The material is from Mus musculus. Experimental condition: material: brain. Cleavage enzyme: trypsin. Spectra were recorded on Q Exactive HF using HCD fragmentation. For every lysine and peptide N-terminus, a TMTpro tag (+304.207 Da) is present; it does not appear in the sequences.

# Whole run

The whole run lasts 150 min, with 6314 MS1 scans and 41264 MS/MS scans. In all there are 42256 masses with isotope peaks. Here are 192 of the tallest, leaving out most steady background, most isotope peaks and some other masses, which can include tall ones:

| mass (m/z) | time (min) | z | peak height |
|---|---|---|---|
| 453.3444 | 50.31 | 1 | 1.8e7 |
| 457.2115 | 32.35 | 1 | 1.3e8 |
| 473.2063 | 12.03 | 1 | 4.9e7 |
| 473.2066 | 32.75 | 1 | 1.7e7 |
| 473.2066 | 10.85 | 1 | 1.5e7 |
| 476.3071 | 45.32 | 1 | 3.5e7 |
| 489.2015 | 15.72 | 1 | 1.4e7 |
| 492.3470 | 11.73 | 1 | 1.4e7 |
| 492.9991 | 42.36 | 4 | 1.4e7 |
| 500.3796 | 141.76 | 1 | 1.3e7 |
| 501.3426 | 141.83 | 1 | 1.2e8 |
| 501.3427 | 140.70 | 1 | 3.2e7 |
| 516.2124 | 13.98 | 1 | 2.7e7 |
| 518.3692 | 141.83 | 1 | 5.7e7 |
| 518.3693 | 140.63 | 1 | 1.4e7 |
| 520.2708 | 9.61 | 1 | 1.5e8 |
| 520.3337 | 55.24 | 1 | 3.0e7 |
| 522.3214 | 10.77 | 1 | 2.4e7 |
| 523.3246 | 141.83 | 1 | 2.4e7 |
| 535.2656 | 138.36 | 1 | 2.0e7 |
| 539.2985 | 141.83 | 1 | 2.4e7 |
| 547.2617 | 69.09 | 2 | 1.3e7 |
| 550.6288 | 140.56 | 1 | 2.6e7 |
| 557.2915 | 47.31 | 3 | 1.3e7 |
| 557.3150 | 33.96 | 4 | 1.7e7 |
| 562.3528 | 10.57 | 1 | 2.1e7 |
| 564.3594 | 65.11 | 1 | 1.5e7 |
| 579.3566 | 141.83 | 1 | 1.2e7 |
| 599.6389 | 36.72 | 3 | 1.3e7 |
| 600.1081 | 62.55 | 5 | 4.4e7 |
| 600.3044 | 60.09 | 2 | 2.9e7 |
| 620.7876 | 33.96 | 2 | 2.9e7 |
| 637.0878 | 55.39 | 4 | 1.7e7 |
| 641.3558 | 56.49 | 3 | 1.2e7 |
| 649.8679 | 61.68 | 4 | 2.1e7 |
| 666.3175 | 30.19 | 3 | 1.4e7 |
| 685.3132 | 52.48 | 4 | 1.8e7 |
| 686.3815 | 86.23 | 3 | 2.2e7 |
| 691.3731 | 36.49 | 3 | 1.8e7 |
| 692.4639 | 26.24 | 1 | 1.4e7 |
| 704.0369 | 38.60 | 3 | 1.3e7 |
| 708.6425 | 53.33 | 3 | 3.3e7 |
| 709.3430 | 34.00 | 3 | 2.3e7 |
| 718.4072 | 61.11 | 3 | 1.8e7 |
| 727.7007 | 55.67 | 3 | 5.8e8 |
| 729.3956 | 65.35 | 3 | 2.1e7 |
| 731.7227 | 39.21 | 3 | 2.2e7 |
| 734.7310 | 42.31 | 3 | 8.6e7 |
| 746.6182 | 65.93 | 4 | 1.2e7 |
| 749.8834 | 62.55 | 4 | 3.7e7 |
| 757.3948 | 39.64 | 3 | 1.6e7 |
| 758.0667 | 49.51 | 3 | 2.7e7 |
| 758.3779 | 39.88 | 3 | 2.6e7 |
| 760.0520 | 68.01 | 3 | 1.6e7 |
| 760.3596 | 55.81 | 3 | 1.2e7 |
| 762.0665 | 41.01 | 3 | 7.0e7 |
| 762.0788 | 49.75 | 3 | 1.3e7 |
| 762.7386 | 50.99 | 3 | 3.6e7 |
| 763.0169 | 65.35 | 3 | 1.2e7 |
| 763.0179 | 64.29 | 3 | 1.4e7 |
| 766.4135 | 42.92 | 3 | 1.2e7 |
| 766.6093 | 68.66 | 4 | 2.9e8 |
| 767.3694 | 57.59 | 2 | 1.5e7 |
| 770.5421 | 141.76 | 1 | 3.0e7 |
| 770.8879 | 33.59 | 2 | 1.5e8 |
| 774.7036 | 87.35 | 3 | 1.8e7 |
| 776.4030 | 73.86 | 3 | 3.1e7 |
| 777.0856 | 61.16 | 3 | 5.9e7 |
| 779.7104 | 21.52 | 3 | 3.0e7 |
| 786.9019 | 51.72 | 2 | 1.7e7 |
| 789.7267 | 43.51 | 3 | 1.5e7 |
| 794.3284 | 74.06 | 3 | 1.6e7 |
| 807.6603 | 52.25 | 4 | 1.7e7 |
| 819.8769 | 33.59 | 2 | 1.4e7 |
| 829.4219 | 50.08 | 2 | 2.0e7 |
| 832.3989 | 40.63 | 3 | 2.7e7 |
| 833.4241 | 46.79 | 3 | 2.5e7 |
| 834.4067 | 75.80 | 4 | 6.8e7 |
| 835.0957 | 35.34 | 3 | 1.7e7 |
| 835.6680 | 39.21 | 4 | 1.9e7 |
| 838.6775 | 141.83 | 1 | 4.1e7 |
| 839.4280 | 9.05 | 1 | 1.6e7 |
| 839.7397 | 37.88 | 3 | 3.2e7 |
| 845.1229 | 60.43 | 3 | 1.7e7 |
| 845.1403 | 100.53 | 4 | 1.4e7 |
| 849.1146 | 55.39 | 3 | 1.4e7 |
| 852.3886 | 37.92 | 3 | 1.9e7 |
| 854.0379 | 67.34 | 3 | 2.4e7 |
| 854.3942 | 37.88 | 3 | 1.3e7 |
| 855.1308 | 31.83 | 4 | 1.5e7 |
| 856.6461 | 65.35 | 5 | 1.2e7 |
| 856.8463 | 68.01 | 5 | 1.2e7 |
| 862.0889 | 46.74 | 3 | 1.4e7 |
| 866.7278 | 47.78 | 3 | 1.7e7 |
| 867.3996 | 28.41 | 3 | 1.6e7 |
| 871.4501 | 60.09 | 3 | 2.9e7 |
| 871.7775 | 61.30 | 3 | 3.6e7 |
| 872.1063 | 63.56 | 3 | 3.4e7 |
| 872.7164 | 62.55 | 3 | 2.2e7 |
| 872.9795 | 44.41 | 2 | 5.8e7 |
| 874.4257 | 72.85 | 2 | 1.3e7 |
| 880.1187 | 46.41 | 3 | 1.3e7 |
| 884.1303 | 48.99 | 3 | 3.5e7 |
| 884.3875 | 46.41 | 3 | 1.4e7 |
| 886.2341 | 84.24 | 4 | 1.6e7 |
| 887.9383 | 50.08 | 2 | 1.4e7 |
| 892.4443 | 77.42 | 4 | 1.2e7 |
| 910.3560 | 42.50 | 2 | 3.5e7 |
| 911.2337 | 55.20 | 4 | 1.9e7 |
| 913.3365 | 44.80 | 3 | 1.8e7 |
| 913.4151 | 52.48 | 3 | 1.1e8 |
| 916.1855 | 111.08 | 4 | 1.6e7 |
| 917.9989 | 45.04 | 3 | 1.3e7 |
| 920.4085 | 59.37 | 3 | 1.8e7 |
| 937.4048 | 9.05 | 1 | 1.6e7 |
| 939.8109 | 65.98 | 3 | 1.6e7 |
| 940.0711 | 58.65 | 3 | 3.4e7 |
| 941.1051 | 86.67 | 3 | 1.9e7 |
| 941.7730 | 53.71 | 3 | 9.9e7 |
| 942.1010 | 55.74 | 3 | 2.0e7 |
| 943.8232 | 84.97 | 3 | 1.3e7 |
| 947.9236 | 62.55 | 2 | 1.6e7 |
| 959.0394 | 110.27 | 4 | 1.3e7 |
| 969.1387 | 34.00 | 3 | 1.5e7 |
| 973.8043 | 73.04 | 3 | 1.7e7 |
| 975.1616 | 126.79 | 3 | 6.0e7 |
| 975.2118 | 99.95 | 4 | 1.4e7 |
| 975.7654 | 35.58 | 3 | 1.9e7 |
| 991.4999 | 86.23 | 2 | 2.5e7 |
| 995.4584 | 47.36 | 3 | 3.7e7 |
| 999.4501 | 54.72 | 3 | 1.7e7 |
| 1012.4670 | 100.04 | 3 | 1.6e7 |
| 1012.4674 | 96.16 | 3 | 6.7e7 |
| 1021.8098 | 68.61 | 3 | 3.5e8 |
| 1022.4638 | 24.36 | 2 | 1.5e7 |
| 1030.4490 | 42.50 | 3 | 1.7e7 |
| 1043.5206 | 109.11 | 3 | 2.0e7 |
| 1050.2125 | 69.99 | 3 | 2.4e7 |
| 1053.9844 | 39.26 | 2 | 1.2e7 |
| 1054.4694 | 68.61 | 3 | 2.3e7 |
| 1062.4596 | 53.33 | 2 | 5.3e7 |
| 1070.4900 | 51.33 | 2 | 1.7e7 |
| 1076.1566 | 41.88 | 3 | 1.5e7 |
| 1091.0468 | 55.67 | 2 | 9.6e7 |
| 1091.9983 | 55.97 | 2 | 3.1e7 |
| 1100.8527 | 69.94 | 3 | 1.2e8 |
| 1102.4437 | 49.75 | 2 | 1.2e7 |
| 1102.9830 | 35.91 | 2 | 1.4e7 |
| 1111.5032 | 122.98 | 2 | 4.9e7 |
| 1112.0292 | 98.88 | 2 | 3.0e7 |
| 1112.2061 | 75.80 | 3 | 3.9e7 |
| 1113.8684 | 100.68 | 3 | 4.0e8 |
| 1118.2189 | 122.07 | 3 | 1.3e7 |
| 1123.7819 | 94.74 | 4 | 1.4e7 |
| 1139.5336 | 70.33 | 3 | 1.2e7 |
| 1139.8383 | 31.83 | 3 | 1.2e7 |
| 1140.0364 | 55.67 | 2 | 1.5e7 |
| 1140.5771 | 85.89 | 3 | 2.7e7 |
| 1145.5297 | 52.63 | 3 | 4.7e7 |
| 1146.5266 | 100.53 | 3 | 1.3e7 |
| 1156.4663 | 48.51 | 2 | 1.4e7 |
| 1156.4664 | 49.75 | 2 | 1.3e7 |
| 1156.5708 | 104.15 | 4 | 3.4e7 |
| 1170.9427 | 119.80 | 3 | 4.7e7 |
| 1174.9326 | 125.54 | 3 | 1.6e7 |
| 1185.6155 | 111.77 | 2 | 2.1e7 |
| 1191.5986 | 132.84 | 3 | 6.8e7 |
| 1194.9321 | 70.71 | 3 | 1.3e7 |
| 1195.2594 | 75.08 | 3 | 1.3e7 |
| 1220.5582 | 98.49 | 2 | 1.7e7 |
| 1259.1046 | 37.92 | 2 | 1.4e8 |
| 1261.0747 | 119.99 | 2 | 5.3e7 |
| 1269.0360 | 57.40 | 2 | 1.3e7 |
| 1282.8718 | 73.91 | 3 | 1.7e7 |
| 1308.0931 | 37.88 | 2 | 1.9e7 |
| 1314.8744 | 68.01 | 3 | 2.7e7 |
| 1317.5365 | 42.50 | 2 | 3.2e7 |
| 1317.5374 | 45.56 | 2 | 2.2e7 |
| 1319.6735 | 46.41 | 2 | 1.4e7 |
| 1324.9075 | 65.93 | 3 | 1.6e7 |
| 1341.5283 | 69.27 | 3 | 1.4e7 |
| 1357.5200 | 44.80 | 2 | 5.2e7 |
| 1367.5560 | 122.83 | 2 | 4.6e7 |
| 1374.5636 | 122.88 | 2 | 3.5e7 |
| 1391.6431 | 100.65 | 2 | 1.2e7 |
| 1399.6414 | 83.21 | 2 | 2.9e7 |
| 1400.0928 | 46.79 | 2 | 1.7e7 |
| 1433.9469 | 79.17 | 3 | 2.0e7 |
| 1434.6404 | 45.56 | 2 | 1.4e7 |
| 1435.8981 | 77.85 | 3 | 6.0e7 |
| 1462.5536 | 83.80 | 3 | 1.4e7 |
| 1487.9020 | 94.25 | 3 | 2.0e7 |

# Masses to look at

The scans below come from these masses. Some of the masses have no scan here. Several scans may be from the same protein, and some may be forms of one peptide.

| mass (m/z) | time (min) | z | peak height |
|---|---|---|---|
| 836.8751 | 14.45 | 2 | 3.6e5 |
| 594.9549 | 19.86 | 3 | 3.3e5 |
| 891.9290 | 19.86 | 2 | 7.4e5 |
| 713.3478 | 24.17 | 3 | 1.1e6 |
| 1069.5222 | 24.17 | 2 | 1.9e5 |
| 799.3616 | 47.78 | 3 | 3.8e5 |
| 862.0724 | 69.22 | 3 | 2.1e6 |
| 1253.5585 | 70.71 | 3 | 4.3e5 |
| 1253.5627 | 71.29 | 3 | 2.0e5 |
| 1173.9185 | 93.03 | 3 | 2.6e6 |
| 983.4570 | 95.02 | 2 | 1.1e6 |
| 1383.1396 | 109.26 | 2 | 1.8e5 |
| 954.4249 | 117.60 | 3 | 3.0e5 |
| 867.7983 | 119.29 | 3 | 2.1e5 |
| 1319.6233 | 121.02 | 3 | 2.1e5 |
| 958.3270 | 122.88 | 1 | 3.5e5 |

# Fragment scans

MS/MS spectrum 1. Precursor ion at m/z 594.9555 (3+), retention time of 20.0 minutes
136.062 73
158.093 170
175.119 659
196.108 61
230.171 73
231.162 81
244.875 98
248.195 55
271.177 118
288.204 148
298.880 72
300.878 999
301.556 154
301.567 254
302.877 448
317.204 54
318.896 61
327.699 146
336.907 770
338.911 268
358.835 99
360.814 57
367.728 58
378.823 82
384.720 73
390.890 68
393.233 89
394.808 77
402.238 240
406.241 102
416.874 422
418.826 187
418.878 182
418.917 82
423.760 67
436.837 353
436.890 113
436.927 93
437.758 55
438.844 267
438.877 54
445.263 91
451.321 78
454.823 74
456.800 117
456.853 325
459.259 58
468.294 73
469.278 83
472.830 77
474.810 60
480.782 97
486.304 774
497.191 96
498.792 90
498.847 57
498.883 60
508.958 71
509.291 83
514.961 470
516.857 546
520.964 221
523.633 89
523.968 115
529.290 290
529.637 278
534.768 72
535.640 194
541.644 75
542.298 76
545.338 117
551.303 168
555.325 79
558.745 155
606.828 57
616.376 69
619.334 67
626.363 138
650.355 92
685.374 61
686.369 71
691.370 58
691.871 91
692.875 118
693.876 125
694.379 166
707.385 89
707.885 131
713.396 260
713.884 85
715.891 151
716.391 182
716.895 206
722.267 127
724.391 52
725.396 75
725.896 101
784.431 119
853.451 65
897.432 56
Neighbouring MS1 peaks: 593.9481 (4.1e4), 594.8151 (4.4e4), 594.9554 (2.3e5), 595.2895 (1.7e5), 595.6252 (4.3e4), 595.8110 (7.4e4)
Sequences that fit: {"RTATS[Phospho]ASAS[Phospho]PTLR": 0.90, "RTAT[Phospho]SASAS[Phospho]PTLR": 0.05}
Same sequence; the site is what is uncertain.
Ions assigned (top candidate): 158.093 [y1-NH3], 175.119 [y1], 231.162 [b1²⁺], 271.177 [y2-NH3], 288.204 [y2], 317.204 [b3²⁺], 367.728 [b4²⁺], 402.238 [b5-H3PO4²⁺], 437.758 [b6-H3PO4²⁺], 468.294 [y4-H2O], 469.278 [y4-NH3], 486.304 [y4], 545.338 [b2-NH3], 555.325 [y5-H3PO4], 616.376 [b3-NH3], 626.363 [y6-H3PO4], 713.396 [y7-H3PO4], 784.431 [y8-H3PO4]

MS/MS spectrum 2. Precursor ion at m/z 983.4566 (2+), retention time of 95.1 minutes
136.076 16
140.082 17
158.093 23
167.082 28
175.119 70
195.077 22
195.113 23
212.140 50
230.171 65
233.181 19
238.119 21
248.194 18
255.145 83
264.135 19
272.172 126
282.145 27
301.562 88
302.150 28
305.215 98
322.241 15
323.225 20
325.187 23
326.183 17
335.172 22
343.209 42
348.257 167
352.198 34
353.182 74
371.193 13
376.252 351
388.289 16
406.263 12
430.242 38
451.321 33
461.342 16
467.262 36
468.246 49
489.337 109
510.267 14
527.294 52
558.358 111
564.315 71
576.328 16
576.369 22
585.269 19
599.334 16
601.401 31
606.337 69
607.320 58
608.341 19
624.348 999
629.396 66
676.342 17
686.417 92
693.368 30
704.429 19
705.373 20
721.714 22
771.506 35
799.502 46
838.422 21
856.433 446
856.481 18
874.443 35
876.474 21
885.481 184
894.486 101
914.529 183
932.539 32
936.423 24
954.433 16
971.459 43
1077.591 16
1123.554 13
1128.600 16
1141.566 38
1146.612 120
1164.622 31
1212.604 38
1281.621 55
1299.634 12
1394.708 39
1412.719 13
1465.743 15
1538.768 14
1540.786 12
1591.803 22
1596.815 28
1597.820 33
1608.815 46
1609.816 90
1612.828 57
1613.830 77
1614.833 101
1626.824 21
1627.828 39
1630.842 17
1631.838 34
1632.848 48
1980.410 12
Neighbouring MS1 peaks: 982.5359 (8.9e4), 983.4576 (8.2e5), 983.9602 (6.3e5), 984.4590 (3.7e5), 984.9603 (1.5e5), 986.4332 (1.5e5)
Sequences that fit: {"ALS[Phospho]AGLDYS[Phospho]PPSAPR": 0.99}
Ions assigned: 136.076 [imm. Y], 158.093 [y1-NH3], 175.119 [y1], 195.113 [internal PP], 255.145 [y2-NH3], 264.135 [internal PPS-H2O], 272.172 [y2], 282.145 [internal PPS], 305.215 [tag ion], 326.183 [y3-NH3], 343.209 [y3], 348.257 [a1], 353.182 [internal PPSA], 376.252 [b1], 430.242 [y4], 461.342 [a2], 489.337 [b2], 510.267 [y5-NH3], 527.294 [y5], 558.358 [b3-H3PO4], 606.337 [y6-H2O], 607.320 [y6-NH3], 624.348 [y6], 629.396 [b4-H3PO4], 686.417 [b5-H3PO4], 693.368 [y7-H3PO4], 799.502 [b6-H3PO4], 856.433 [y8-H3PO4], 914.529 [b7-H3PO4], 971.459 [y9-H3PO4], 1077.591 [b8-H3PO4], 1141.566 [y11-H3PO4], 1212.604 [y12-H3PO4]

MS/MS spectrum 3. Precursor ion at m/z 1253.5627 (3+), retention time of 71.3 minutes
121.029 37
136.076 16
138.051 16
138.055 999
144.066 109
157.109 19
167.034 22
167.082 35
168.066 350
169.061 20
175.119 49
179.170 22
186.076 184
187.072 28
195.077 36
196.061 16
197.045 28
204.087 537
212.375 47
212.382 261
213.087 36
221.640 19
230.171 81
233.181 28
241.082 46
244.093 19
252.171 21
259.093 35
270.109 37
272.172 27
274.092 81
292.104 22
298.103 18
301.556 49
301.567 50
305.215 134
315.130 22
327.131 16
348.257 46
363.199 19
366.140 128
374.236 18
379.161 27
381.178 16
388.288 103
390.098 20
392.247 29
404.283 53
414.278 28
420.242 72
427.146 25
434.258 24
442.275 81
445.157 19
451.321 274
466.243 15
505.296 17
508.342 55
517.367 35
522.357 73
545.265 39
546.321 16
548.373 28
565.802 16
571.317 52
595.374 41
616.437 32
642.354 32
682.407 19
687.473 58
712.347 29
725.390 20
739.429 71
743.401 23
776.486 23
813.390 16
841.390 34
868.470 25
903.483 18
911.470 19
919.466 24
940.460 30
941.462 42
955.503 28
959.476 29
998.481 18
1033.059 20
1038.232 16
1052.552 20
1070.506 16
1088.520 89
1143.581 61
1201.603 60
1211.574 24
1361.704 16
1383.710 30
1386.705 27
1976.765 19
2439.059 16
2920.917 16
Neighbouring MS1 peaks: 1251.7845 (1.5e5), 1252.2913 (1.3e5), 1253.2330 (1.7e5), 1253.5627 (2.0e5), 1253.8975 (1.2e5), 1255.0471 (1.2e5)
Sequences that fit: {"HEATSEEILS[Phospho]PPSDS[Phospho]GGPDGSVTSSEGSSGK as its M+2 isotope": 0.45, "HEATSEEILS[Phospho]PPS[Phospho]DSGGPDGSVTSSEGSSGK as its M+2 isotope": 0.40, "HEATSEEILSPPS[Phospho]DS[Phospho]GGPDGSVTSSEGSSGK as its M+2 isotope": 0.05}
Same sequence; the site is what is uncertain.
Ions assigned (top candidate): 221.640 [b1²⁺], 305.215 [tag ion], 363.199 [b4-H2O²⁺], 414.278 [a1], 442.275 [b1], 451.321 [y1], 508.342 [y2], 571.317 [b2], 595.374 [y3], 642.354 [b3], 682.407 [y4], 725.390 [b4-H2O], 739.429 [y5], 743.401 [b4], 868.470 [y6], 941.462 [b6-H2O], 955.503 [y7], 959.476 [b6], 1070.506 [b7-H2O], 1088.520 [b7], 1143.581 [y9], 1201.603 [b8], 1383.710 [b10-H3PO4], 1386.705 [y12]

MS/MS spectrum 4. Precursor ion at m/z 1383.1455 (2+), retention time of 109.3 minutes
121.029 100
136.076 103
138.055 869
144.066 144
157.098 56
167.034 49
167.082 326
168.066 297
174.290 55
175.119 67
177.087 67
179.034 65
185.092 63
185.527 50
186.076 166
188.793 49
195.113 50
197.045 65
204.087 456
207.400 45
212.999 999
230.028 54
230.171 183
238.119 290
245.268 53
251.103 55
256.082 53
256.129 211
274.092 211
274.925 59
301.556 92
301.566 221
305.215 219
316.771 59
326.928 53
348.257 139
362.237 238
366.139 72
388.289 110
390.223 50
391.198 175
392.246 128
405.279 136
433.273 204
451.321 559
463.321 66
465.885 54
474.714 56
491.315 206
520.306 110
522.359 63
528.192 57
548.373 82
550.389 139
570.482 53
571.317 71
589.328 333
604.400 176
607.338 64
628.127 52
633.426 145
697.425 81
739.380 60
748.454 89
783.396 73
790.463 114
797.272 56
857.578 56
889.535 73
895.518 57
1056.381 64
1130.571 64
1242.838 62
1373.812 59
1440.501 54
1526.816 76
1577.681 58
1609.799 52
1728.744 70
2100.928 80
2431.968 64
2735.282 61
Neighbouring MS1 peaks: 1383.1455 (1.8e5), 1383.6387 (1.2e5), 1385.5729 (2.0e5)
Sequences that fit: {"GASSPDM[Oxidation]EPS[Phospho]YGGGLFDM[Oxidation]VK": 0.45, "GASSPDM[Oxidation]EPSY[Phospho]GGGLFDM[Oxidation]VK": 0.30, "GASS[Phospho]PDM[Oxidation]EPSYGGGLFDM[Oxidation]VK": 0.15}
Same sequence; the site is what is uncertain.
Ions assigned (top candidate): 136.076 [imm. Y], 305.215 [tag ion], 362.237 [b1], 405.279 [a2], 433.273 [b2], 451.321 [y1], 520.306 [b3], 550.389 [y2], 589.328 [b4-H2O], 607.338 [b4], 633.426 [y3-CH4SO], 697.425 [y3], 748.454 [y4-CH4SO], 895.518 [y5-CH4SO]

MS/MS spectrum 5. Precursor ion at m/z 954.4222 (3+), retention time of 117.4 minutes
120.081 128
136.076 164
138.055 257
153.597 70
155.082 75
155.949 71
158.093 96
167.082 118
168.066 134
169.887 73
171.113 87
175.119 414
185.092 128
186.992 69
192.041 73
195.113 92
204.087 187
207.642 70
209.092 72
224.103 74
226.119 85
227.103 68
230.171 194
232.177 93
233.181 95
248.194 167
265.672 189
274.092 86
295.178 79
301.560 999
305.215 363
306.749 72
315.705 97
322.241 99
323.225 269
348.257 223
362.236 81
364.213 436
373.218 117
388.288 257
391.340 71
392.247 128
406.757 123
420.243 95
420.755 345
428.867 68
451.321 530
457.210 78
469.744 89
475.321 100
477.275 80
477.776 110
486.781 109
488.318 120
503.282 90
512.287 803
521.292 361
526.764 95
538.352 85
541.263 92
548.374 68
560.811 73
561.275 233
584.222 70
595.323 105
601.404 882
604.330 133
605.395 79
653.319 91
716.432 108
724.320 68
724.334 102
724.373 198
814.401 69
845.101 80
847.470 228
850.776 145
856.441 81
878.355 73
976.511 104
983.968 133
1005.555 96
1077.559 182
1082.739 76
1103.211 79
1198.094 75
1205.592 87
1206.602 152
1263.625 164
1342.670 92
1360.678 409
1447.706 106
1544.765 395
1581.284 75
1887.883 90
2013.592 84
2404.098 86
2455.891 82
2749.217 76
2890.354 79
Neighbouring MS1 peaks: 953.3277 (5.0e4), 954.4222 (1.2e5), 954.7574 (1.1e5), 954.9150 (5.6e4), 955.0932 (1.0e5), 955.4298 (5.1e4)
Sequences that fit: {"S[Phospho]RQS[Phospho]LNS[Phospho]PSPGETEMDLLVTR": 0.30}
Ions assigned: 158.093 [y1-NH3], 175.119 [y1], 265.672 [b2-H3PO4²⁺], 305.215 [tag ion], 469.744 [b5-H3PO4²⁺], 488.318 [y4], 526.764 [b6-H3PO4²⁺], 601.404 [y5], 716.432 [y6], 847.470 [y7], 976.511 [y8], 1077.559 [y9], 1206.602 [y10], 1263.625 [y11], 1342.670 [y12-H2O], 1360.678 [y12], 1447.706 [y13], 1544.765 [y14]

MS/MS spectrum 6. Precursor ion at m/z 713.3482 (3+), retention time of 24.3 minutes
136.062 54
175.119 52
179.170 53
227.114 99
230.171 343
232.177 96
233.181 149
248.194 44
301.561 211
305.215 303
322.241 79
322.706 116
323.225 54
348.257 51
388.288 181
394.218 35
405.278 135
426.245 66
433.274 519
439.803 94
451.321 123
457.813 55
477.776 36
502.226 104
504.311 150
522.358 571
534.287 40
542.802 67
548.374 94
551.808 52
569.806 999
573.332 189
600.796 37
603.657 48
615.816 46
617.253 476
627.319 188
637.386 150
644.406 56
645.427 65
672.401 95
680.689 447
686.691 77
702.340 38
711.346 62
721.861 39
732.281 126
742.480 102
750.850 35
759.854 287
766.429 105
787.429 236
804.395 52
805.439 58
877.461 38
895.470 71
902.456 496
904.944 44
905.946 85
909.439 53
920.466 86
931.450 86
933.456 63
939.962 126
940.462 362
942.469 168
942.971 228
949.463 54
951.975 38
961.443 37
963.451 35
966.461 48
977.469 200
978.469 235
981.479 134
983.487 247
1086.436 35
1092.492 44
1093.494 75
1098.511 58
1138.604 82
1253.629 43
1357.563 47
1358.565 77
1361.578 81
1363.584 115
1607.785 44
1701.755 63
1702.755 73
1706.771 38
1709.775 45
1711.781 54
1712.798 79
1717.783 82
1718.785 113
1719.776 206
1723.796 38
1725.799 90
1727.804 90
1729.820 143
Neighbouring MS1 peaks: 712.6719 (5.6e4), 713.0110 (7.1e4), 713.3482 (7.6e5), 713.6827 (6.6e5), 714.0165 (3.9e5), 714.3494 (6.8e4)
Sequences that fit: {"QAS[Phospho]VDDSREEDKA": 0.99}
Ions assigned: 305.215 [tag ion], 405.278 [a1], 433.274 [b1], 502.226 [internal SREE], 504.311 [b2], 522.358 [y2], 569.806 [y7²⁺], 573.332 [b3-H3PO4], 627.319 [y8²⁺], 637.386 [y3], 672.401 [b4-H3PO4], 680.689 [prec-H3PO4³⁺], 702.340 [b10-H3PO4²⁺], 759.854 [b11-H3PO4²⁺], 766.429 [y4], 787.429 [b5-H3PO4], 804.395 [y12-H3PO4²⁺], 877.461 [y5-H2O], 895.470 [y5], 902.456 [b6-H3PO4], 1138.604 [y7], 1253.629 [y8], 1607.785 [y12-H3PO4]

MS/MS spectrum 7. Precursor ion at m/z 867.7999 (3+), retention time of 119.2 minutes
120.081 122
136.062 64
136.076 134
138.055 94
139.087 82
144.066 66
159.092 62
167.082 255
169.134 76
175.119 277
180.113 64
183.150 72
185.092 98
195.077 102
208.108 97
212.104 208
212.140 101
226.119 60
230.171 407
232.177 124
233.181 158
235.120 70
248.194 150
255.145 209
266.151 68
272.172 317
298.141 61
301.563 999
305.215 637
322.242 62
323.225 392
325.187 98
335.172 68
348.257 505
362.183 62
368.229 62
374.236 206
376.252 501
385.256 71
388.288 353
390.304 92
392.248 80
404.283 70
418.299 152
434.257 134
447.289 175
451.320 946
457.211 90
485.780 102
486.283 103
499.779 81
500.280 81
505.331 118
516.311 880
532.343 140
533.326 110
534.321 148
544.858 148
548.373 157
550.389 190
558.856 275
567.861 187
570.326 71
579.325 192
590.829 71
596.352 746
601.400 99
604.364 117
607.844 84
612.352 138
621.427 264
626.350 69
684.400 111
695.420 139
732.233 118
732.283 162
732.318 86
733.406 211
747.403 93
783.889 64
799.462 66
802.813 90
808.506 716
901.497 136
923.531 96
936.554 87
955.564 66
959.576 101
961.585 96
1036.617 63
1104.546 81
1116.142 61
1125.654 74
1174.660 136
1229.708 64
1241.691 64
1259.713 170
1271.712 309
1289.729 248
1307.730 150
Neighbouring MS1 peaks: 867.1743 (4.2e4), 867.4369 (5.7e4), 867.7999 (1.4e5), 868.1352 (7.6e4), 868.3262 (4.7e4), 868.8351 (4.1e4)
Sequences that fit: {"AAS[Phospho]PAKPSS[Phospho]LDLVPNLPR": 0.65, "AAS[Phospho]PAKPS[Phospho]SLDLVPNLPR": 0.30}
Same sequence; the site is what is uncertain.
Ions assigned (top candidate): 175.119 [y1], 255.145 [y2-NH3], 272.172 [y2], 305.215 [tag ion], 325.187 [internal PNL], 348.257 [a1], 368.229 [y3-NH3], 376.252 [b1], 385.256 [y3], 447.289 [b2], 516.311 [b3-H3PO4], 558.856 [b6-H3PO4²⁺], 579.325 [y5-NH3], 596.352 [y5], 601.400 [internal PAK], 607.844 [b6²⁺], 684.400 [b5-H3PO4], 695.420 [y6], 808.506 [y7], 901.497 [y13-H2O²⁺], 923.531 [y8], 1036.617 [y9], 1289.729 [y12-H3PO4]

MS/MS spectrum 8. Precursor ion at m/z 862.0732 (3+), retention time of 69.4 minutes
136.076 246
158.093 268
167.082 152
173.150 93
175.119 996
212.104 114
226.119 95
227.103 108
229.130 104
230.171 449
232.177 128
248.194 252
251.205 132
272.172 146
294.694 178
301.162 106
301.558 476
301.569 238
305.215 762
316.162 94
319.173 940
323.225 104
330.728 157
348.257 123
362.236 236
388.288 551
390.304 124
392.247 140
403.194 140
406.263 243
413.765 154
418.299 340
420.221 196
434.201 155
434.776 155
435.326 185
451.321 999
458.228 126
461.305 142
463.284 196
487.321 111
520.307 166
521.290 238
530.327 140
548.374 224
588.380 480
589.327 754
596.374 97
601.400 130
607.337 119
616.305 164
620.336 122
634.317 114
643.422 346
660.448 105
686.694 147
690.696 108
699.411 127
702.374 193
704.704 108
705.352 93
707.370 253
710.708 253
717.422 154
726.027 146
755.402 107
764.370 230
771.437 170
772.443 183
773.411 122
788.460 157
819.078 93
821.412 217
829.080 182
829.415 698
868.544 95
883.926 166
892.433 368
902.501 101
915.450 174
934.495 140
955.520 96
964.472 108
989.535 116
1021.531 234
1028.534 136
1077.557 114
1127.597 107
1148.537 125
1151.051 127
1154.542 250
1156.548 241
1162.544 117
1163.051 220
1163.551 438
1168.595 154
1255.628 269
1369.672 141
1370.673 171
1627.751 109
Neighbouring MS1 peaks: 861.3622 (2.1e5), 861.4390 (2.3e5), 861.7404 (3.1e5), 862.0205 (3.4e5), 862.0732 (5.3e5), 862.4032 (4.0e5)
Sequences that fit: {"TNSPS[Phospho]IS[Phospho]PSM[Oxidation]LSNAEHK": 0.60, "TNS[Phospho]PSIS[Phospho]PSM[Oxidation]LSNAEHK": 0.20, "TNSPSIS[Phospho]PS[Phospho]M[Oxidation]LSNAEHK": 0.05, "TNSPS[Phospho]ISPS[Phospho]M[Oxidation]LSNAEHK": 0.05}
Same sequence; the site is what is uncertain.
Ions assigned (top candidate): 294.694 [y2²⁺], 305.215 [tag ion], 406.263 [b1], 451.321 [y1], 520.307 [b2], 588.380 [y2], 589.327 [b3-H2O], 607.337 [b3], 699.411 [y3-H2O], 717.422 [y3], 771.437 [y4-NH3], 773.411 [b5-H3PO4], 788.460 [y4], 829.415 [prec-H3PO4³⁺], 902.501 [y5], 989.535 [y6]
Apparently also in the isolation window: GVS[Phospho]GDREENSFSLNSSISSAR, 3+, precursor 861.74. Ions: 175.119 [y1], 420.221 [y4], 461.305 [b2], 620.336 [y6], 707.370 [y7], 821.412 [y8], 934.495 [y9], 1021.531 [y10], 1168.595 [y11], 1255.628 [y12], 1369.672 [y13], 1627.751 [y15]

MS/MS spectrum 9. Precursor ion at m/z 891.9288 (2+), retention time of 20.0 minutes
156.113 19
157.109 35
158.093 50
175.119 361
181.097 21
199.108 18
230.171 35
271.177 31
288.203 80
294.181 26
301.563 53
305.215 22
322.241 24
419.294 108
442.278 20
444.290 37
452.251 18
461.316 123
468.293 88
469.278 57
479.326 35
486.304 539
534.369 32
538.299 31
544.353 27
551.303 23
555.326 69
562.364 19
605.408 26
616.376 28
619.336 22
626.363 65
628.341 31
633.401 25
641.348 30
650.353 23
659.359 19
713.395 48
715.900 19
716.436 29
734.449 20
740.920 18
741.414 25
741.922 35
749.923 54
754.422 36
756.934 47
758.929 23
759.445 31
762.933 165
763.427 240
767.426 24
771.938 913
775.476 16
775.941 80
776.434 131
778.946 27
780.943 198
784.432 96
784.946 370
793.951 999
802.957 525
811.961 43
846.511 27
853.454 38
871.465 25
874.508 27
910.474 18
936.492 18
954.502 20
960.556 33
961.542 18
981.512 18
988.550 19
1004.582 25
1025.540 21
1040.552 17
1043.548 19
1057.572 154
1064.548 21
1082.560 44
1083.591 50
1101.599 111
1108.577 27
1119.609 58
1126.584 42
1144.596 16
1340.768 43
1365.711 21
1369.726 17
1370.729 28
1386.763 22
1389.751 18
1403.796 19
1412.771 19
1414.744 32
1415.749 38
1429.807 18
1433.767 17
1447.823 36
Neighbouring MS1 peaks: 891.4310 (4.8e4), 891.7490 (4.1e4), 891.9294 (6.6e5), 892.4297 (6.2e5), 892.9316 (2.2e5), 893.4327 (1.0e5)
The same neutral mass as scan 1, at another charge and at about the same time. A modification may sit on another residue here, which would move the fragments between the two sites. Recurring here: that scan's y1, y2 and y4.
Sequences that fit: {"RTAT[Phospho]SASAS[Phospho]PTLR": 0.55, "RTATS[Phospho]ASAS[Phospho]PTLR": 0.45}
Same sequence; the site is what is uncertain.
Ions assigned (top candidate): 157.109 [y1-H2O], 158.093 [y1-NH3], 175.119 [y1], 271.177 [y2-NH3], 288.203 [y2], 305.215 [tag ion], 461.316 [b1], 468.293 [y4-H2O], 469.278 [y4-NH3], 486.304 [y4], 534.369 [a2], 544.353 [b2-H2O], 555.326 [y5-H3PO4], 562.364 [b2], 605.408 [a3], 616.376 [b3-NH3], 626.363 [y6-H3PO4], 633.401 [b3], 713.395 [y7-H3PO4], 716.436 [b4-H3PO4], 784.432 [y8-H3PO4], 871.465 [y9-H3PO4], 874.508 [b6-H3PO4], 961.542 [b7-H3PO4]

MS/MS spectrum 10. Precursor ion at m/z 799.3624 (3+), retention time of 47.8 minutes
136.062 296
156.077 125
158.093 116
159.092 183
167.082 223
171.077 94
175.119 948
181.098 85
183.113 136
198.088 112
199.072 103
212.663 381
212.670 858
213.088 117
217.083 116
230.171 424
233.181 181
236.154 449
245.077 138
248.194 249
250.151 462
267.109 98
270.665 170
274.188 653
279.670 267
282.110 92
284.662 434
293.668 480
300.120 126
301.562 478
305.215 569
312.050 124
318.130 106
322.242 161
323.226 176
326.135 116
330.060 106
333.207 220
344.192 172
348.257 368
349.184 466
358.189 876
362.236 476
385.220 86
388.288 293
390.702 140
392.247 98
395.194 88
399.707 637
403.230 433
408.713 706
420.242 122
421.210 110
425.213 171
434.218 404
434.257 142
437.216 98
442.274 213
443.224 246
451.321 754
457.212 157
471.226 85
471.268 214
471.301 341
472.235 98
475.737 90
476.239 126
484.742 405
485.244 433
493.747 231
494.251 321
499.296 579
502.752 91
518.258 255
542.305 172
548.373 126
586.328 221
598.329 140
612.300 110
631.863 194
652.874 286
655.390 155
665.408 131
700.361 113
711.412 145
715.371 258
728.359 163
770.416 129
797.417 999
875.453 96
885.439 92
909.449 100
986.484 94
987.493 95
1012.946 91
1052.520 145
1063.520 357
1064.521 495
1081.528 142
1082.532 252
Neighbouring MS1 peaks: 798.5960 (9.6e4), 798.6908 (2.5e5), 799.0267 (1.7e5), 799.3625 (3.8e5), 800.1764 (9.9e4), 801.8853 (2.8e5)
Sequences that fit: {"GHSET[Phospho]STLSSQPS[Phospho]IDEVR as its M+2 isotope": 0.50, "GHSETS[Phospho]TLSSQPS[Phospho]IDEVR as its M+2 isotope": 0.20, "GHSETSTLS[Phospho]SQPS[Phospho]IDEVR as its M+2 isotope": 0.05}
Same sequence; the site is what is uncertain.
Ions assigned (top candidate): 158.093 [y1-NH3], 175.119 [y1], 250.151 [b2²⁺], 274.188 [y2], 284.662 [b3-H2O²⁺], 293.668 [b3²⁺], 305.215 [tag ion], 349.184 [b4-H2O²⁺], 358.189 [b4²⁺], 362.236 [b1], 385.220 [y3-H2O], 399.707 [b5-H3PO4²⁺], 403.230 [y3], 443.224 [b6-H3PO4²⁺], 471.301 [a2], 493.747 [b7-H3PO4²⁺], 494.251 [b7-H3PO4²⁺ M+1], 499.296 [b2], 518.258 [y4], 586.328 [b3], 700.361 [y6-H3PO4], 715.371 [b4], 797.417 [y7-H3PO4], 885.439 [b6-H3PO4], 986.484 [b7-H3PO4], 987.493 [b7-H3PO4 M+1]

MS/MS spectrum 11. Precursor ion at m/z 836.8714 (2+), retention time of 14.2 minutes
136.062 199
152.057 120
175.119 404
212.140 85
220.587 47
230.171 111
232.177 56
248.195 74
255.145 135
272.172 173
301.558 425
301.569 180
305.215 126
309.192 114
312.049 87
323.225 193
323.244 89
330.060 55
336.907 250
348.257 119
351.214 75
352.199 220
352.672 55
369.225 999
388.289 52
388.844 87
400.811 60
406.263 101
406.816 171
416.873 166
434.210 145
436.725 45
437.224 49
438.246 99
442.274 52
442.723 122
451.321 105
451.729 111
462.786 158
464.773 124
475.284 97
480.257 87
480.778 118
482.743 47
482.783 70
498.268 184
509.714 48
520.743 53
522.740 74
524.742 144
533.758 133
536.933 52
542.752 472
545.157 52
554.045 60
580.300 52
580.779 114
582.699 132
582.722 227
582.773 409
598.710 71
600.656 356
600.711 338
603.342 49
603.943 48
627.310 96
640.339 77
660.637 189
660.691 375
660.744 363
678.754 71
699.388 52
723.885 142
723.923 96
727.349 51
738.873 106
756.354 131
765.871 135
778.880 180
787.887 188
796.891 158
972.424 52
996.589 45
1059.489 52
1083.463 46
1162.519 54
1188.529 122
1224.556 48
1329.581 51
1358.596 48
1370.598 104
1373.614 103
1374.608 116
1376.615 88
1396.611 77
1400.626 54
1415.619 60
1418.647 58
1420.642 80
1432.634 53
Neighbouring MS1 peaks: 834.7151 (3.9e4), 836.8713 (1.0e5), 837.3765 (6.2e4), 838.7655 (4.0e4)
Sequences that fit: {"TS[Phospho]QSEEEEPPR": 0.98}
Ions assigned: 175.119 [y1], 255.145 [y2-NH3], 272.172 [y2], 305.215 [tag ion], 351.214 [y3-H2O], 352.199 [y3-NH3], 369.225 [y3], 406.263 [b1], 475.284 [b2-H3PO4], 480.257 [y4-H2O], 498.268 [y4], 603.342 [b3-H3PO4], 627.310 [y5], 756.354 [y6], 787.887 [prec-H3PO4²⁺], 972.424 [y8], 1083.463 [y9-NH3]

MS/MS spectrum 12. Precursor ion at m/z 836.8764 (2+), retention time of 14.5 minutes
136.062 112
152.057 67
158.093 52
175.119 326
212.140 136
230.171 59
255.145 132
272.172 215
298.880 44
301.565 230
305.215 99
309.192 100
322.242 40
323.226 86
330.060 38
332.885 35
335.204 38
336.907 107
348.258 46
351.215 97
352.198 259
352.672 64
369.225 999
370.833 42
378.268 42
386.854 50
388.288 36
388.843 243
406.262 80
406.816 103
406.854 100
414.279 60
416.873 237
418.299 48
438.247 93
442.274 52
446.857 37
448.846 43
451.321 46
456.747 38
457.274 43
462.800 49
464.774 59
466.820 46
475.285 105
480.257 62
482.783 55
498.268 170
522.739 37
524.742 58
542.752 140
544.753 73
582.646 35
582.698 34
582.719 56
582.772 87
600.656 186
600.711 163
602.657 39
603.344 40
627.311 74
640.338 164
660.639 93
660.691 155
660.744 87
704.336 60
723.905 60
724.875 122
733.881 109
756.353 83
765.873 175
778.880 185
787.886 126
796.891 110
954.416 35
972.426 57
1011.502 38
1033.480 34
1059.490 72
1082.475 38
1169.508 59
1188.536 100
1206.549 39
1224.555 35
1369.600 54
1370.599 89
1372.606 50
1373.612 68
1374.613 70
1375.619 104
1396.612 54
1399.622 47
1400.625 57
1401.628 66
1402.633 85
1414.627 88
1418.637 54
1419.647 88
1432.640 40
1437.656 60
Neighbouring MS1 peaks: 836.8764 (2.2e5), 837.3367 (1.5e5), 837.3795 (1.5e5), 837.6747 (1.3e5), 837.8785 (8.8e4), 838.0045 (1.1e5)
Same precursor as scan 11 and at about the same time. The peaks in common include scan 11's b1, y1, y2, y3, y4, y5, y6 and y8.
Sequences that fit: {"TS[Phospho]QSEEEEPPR": 0.95}
Ions assigned: 158.093 [y1-NH3], 175.119 [y1], 255.145 [y2-NH3], 272.172 [y2], 305.215 [tag ion], 351.215 [y3-H2O], 352.198 [y3-NH3], 369.225 [y3], 378.268 [a1], 406.262 [b1], 475.285 [b2-H3PO4], 480.257 [y4-H2O], 498.268 [y4], 603.344 [b3-H3PO4], 627.311 [y5], 756.353 [y6], 787.886 [prec-H3PO4²⁺], 954.416 [y8-H2O], 972.426 [y8], 1082.475 [y9-H2O], 1169.508 [y10-H3PO4], 1206.549 [b8-H3PO4]

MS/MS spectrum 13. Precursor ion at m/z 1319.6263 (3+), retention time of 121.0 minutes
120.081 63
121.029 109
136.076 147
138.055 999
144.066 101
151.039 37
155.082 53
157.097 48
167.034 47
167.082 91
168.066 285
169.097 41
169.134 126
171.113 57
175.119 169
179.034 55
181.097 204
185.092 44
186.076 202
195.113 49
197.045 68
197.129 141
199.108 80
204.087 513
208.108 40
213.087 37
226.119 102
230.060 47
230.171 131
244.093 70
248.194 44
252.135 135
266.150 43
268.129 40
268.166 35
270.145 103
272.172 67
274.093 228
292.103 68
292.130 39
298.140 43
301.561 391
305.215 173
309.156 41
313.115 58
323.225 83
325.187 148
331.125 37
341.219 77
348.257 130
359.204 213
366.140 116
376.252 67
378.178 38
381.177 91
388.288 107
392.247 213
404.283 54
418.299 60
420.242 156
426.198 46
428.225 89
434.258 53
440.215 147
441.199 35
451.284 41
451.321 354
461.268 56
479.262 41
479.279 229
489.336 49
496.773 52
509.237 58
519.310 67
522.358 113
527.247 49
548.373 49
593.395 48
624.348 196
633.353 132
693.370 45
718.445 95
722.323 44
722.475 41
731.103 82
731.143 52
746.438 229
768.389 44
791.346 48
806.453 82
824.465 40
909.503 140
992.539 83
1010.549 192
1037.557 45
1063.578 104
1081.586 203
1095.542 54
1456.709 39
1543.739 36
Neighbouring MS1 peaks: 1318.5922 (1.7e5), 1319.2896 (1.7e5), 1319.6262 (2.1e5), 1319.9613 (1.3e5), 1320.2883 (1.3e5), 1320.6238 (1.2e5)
Sequences that fit: {"SSPGLYTAPVQDSLQPTAVSPTYSSDIS[Phospho]PVS[Phospho]PSR as its M+1 isotope": 0.25, "SSPGLYTAPVQDSLQPTAVSPTY[Phospho]SSDISPVS[Phospho]PSR as its M+1 isotope": 0.20, "SSPGLYTAPVQDSLQPTAVSPTYSS[Phospho]DISPVS[Phospho]PSR as its M+1 isotope": 0.15, "SSPGLYTAPVQDSLQPTAVSPTYS[Phospho]SDISPVS[Phospho]PSR as its M+1 isotope": 0.10}
Same sequence; the site is what is uncertain.
Ions assigned (top candidate): 136.076 [imm. Y], 175.119 [y1], 252.135 [internal TAP-H2O], 268.166 [internal PGL], 270.145 [internal TAP], 305.215 [tag ion], 313.115 [internal QDS-H2O], 325.187 [internal PVQ], 331.125 [internal QDS], 359.204 [y3], 392.247 [b1], 428.225 [y4-H3PO4], 440.215 [internal PVQD], 451.284 [a2], 461.268 [b2-H2O], 479.279 [b2], 527.247 [internal PVQDS], 624.348 [y6-H3PO4], 633.353 [b4], 718.445 [a5], 722.323 [y6], 746.438 [b5], 791.346 [y7-H3PO4], 909.503 [b6], 992.539 [b7-H2O], 1010.549 [b7], 1063.578 [b8-H2O], 1081.586 [b8]

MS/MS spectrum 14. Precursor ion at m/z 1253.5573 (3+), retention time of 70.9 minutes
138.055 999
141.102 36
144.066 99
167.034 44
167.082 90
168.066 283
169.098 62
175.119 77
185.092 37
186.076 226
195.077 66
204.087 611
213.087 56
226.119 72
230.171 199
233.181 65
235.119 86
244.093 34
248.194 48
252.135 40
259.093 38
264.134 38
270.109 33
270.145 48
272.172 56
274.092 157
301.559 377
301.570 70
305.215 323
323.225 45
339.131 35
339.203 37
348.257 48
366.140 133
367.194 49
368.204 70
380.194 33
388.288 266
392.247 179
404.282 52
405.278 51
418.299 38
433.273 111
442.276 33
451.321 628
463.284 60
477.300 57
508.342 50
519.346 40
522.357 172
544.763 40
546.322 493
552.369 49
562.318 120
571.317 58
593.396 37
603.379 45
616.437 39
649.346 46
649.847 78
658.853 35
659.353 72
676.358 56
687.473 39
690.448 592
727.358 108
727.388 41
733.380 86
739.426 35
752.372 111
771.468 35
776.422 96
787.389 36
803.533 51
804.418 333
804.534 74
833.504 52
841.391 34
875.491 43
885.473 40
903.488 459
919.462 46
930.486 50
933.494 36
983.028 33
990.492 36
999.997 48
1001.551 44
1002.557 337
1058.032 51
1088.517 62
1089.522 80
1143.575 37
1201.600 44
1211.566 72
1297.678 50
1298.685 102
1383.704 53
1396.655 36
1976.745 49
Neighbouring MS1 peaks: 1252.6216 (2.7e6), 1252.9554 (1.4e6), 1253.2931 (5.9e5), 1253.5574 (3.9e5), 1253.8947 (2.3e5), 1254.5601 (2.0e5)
Sequences that fit: {"HEATSEEILS[Phospho]PPSDS[Phospho]GGPDGSVTSSEGSSGK as its M+2 isotope": 0.15, "HEATSEEILS[Phospho]PPS[Phospho]DSGGPDGSVTSSEGSSGK as its M+2 isotope": 0.15, "HEATSEEILS[Phospho]PPSDSGGPDGS[Phospho]VTSSEGSSGK as its M+2 isotope": 0.10}
Same sequence; the site is what is uncertain.
Ions assigned (top candidate): 305.215 [tag ion], 442.276 [b1], 451.321 [y1], 508.342 [y2], 544.763 [b7²⁺], 571.317 [b2], 739.426 [y5], 1088.517 [b7], 1089.522 [b7 M+1], 1143.575 [y9], 1201.600 [b8], 1383.704 [b10-H3PO4]

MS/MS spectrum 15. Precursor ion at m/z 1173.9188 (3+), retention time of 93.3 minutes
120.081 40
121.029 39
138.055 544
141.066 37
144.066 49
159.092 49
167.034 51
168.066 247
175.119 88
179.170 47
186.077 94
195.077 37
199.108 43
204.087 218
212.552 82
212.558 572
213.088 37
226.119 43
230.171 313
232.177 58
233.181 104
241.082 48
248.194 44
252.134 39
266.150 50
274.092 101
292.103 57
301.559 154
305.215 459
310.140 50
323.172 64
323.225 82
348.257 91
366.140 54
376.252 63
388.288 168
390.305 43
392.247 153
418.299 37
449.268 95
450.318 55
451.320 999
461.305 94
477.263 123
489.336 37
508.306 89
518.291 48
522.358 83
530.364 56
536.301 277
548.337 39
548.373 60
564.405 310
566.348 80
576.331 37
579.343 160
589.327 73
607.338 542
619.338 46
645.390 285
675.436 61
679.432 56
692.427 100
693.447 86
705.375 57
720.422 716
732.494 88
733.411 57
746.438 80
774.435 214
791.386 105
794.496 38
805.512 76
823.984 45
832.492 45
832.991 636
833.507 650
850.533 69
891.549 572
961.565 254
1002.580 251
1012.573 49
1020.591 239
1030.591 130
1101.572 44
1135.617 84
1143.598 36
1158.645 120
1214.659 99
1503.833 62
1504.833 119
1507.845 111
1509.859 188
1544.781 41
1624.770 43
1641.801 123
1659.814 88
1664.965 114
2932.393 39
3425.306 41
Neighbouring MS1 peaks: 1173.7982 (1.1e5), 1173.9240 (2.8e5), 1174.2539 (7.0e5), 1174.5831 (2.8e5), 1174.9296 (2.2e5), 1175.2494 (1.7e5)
Sequences that fit: {"SGSALLQS[Phospho]QSS[Phospho]TEDPKDEPTELK": 0.30, "SGSALLQS[Phospho]QS[Phospho]STEDPKDEPTELK": 0.30, "SGSALLQS[Phospho]QSST[Phospho]EDPKDEPTELK": 0.15, "SGSALLQSQS[Phospho]S[Phospho]TEDPKDEPTELK": 0.10}
Same sequence; the site is what is uncertain.
Ions assigned (top candidate): 199.108 [internal PT], 213.088 [internal DP], 305.215 [tag ion], 392.247 [b1], 449.268 [b2], 451.320 [y1], 508.306 [a3], 518.291 [b3-H2O], 530.364 [internal PK], 536.301 [b3], 548.337 [internal KD], 564.405 [y2], 579.343 [a4], 589.327 [b4-H2O], 607.338 [b4], 645.390 [internal DPK], 675.436 [y3-H2O], 692.427 [a5], 693.447 [y3], 720.422 [b5], 774.435 [internal EDPK], 794.496 [y4], 805.512 [a6], 823.984 [y9-H2O²⁺], 832.991 [y9²⁺], 833.507 [b6], 891.549 [y5], 961.565 [b7], 1002.580 [y6-H2O], 1020.591 [y6], 1030.591 [b8-H3PO4], 1135.617 [y7], 1158.645 [b9-H3PO4], 1664.965 [y9]

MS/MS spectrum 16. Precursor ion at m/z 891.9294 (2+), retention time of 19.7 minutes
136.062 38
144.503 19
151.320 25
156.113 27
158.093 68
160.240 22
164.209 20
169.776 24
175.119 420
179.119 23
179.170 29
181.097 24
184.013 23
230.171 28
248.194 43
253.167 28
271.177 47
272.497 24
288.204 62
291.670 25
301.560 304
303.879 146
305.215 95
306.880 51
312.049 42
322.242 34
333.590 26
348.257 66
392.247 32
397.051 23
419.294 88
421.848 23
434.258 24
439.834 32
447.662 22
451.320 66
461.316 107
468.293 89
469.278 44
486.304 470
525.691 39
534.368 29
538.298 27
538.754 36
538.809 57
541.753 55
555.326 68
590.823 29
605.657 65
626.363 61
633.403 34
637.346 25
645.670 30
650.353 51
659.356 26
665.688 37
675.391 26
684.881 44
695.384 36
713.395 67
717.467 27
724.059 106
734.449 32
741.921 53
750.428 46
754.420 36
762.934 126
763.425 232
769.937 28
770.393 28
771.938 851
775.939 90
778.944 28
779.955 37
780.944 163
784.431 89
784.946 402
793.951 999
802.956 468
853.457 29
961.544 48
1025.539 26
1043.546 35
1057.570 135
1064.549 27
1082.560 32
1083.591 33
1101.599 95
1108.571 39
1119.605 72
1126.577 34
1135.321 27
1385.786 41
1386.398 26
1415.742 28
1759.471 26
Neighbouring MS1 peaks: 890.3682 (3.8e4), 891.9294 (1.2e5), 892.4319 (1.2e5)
Same neutral mass as scan 1, in a different charge state and at about the same time. The peaks in common include that scan's y1, y2 and y4.
Sequences that fit: {"RTATS[Phospho]ASAS[Phospho]PTLR": 0.95}
Ions assigned: 158.093 [y1-NH3], 175.119 [y1], 271.177 [y2-NH3], 288.204 [y2], 305.215 [tag ion], 461.316 [b1], 468.293 [y4-H2O], 469.278 [y4-NH3], 486.304 [y4], 534.368 [a2], 555.326 [y5-H3PO4], 626.363 [y6-H3PO4], 633.403 [b3], 713.395 [y7-H3PO4], 734.449 [b4], 784.431 [y8-H3PO4], 961.544 [b7-H3PO4]

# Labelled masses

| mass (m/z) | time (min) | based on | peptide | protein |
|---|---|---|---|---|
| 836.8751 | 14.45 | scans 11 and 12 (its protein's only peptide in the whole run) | TS[Phospho]QSEEEEPPR | Mical3 (rests on one peptide) |
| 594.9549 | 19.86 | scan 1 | RTATS[Phospho]ASAS[Phospho]PTLR (site uncertain) | Dnajc6 |
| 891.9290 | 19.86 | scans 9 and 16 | RTATS[Phospho]ASAS[Phospho]PTLR | Dnajc6 |
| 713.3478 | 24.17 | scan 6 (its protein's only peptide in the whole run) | QAS[Phospho]VDDSREEDKA | Ssh3 (rests on one peptide) |
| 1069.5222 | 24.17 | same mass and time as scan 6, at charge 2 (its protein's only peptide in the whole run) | QAS[Phospho]VDDSREEDKA | Ssh3 (rests on one peptide) |
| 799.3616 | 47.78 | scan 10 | GHSET[Phospho]STLSSQPS[Phospho]IDEVR as its M+2 isotope (only a guess) | RIKEN cDNA D430041D05 gene (A0A2R8VKG2), if the peptide is right |
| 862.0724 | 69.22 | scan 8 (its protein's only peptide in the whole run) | TNSPS[Phospho]IS[Phospho]PSM[Oxidation]LSNAEHK (site uncertain) | Atxn2 (rests on one peptide) |
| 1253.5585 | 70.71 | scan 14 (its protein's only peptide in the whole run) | HEATSEEILS[Phospho]PPSDS[Phospho]GGPDGSVTSSEGSSGK as its M+2 isotope (only a guess) | Mical3, if the peptide is right (rests on one peptide) |
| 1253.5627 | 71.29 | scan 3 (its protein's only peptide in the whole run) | HEATSEEILS[Phospho]PPSDS[Phospho]GGPDGSVTSSEGSSGK as its M+2 isotope (site uncertain) | Mical3 (rests on one peptide) |
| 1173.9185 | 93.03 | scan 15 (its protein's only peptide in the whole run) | SGSALLQS[Phospho]QSS[Phospho]TEDPKDEPTELK (site uncertain) | Rnf20 (rests on one peptide) |
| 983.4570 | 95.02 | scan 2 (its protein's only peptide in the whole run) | ALS[Phospho]AGLDYS[Phospho]PPSAPR | Atxn1 (rests on one peptide) |
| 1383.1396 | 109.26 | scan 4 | GASSPDM[Oxidation]EPS[Phospho]YGGGLFDM[Oxidation]VK (site uncertain) | Dnajc6 |
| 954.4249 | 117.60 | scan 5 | S[Phospho]RQS[Phospho]LNS[Phospho]PSPGETEMDLLVTR (only a guess) | RIKEN cDNA D430041D05 gene (A0A2R8VKG2), if the peptide is right |
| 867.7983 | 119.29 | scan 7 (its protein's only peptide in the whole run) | AAS[Phospho]PAKPSS[Phospho]LDLVPNLPR (site uncertain) | Synpo (rests on one peptide) |
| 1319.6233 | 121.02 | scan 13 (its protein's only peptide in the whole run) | SSPGLYTAPVQDSLQPTAVSPTYSSDIS[Phospho]PVS[Phospho]PSR as its M+1 isotope (only a guess) | Synpo, if the peptide is right (rests on one peptide) |
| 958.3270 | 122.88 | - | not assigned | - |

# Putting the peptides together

- Scans 1, 4, 9 and 16: 2 peptides of Auxilin (Dnajc6, Q80TZ3). These scans cover residues 33-52 and 587-599 of its 938 residues.
- Scans 3, 11 and 12: 2 peptides of [F-actin]-monooxygenase MICAL3 (Mical3, Q8CJ19). These scans cover residues 684-694 and 1656-1686 of its 1993 residues. Scan 14 may belong here too.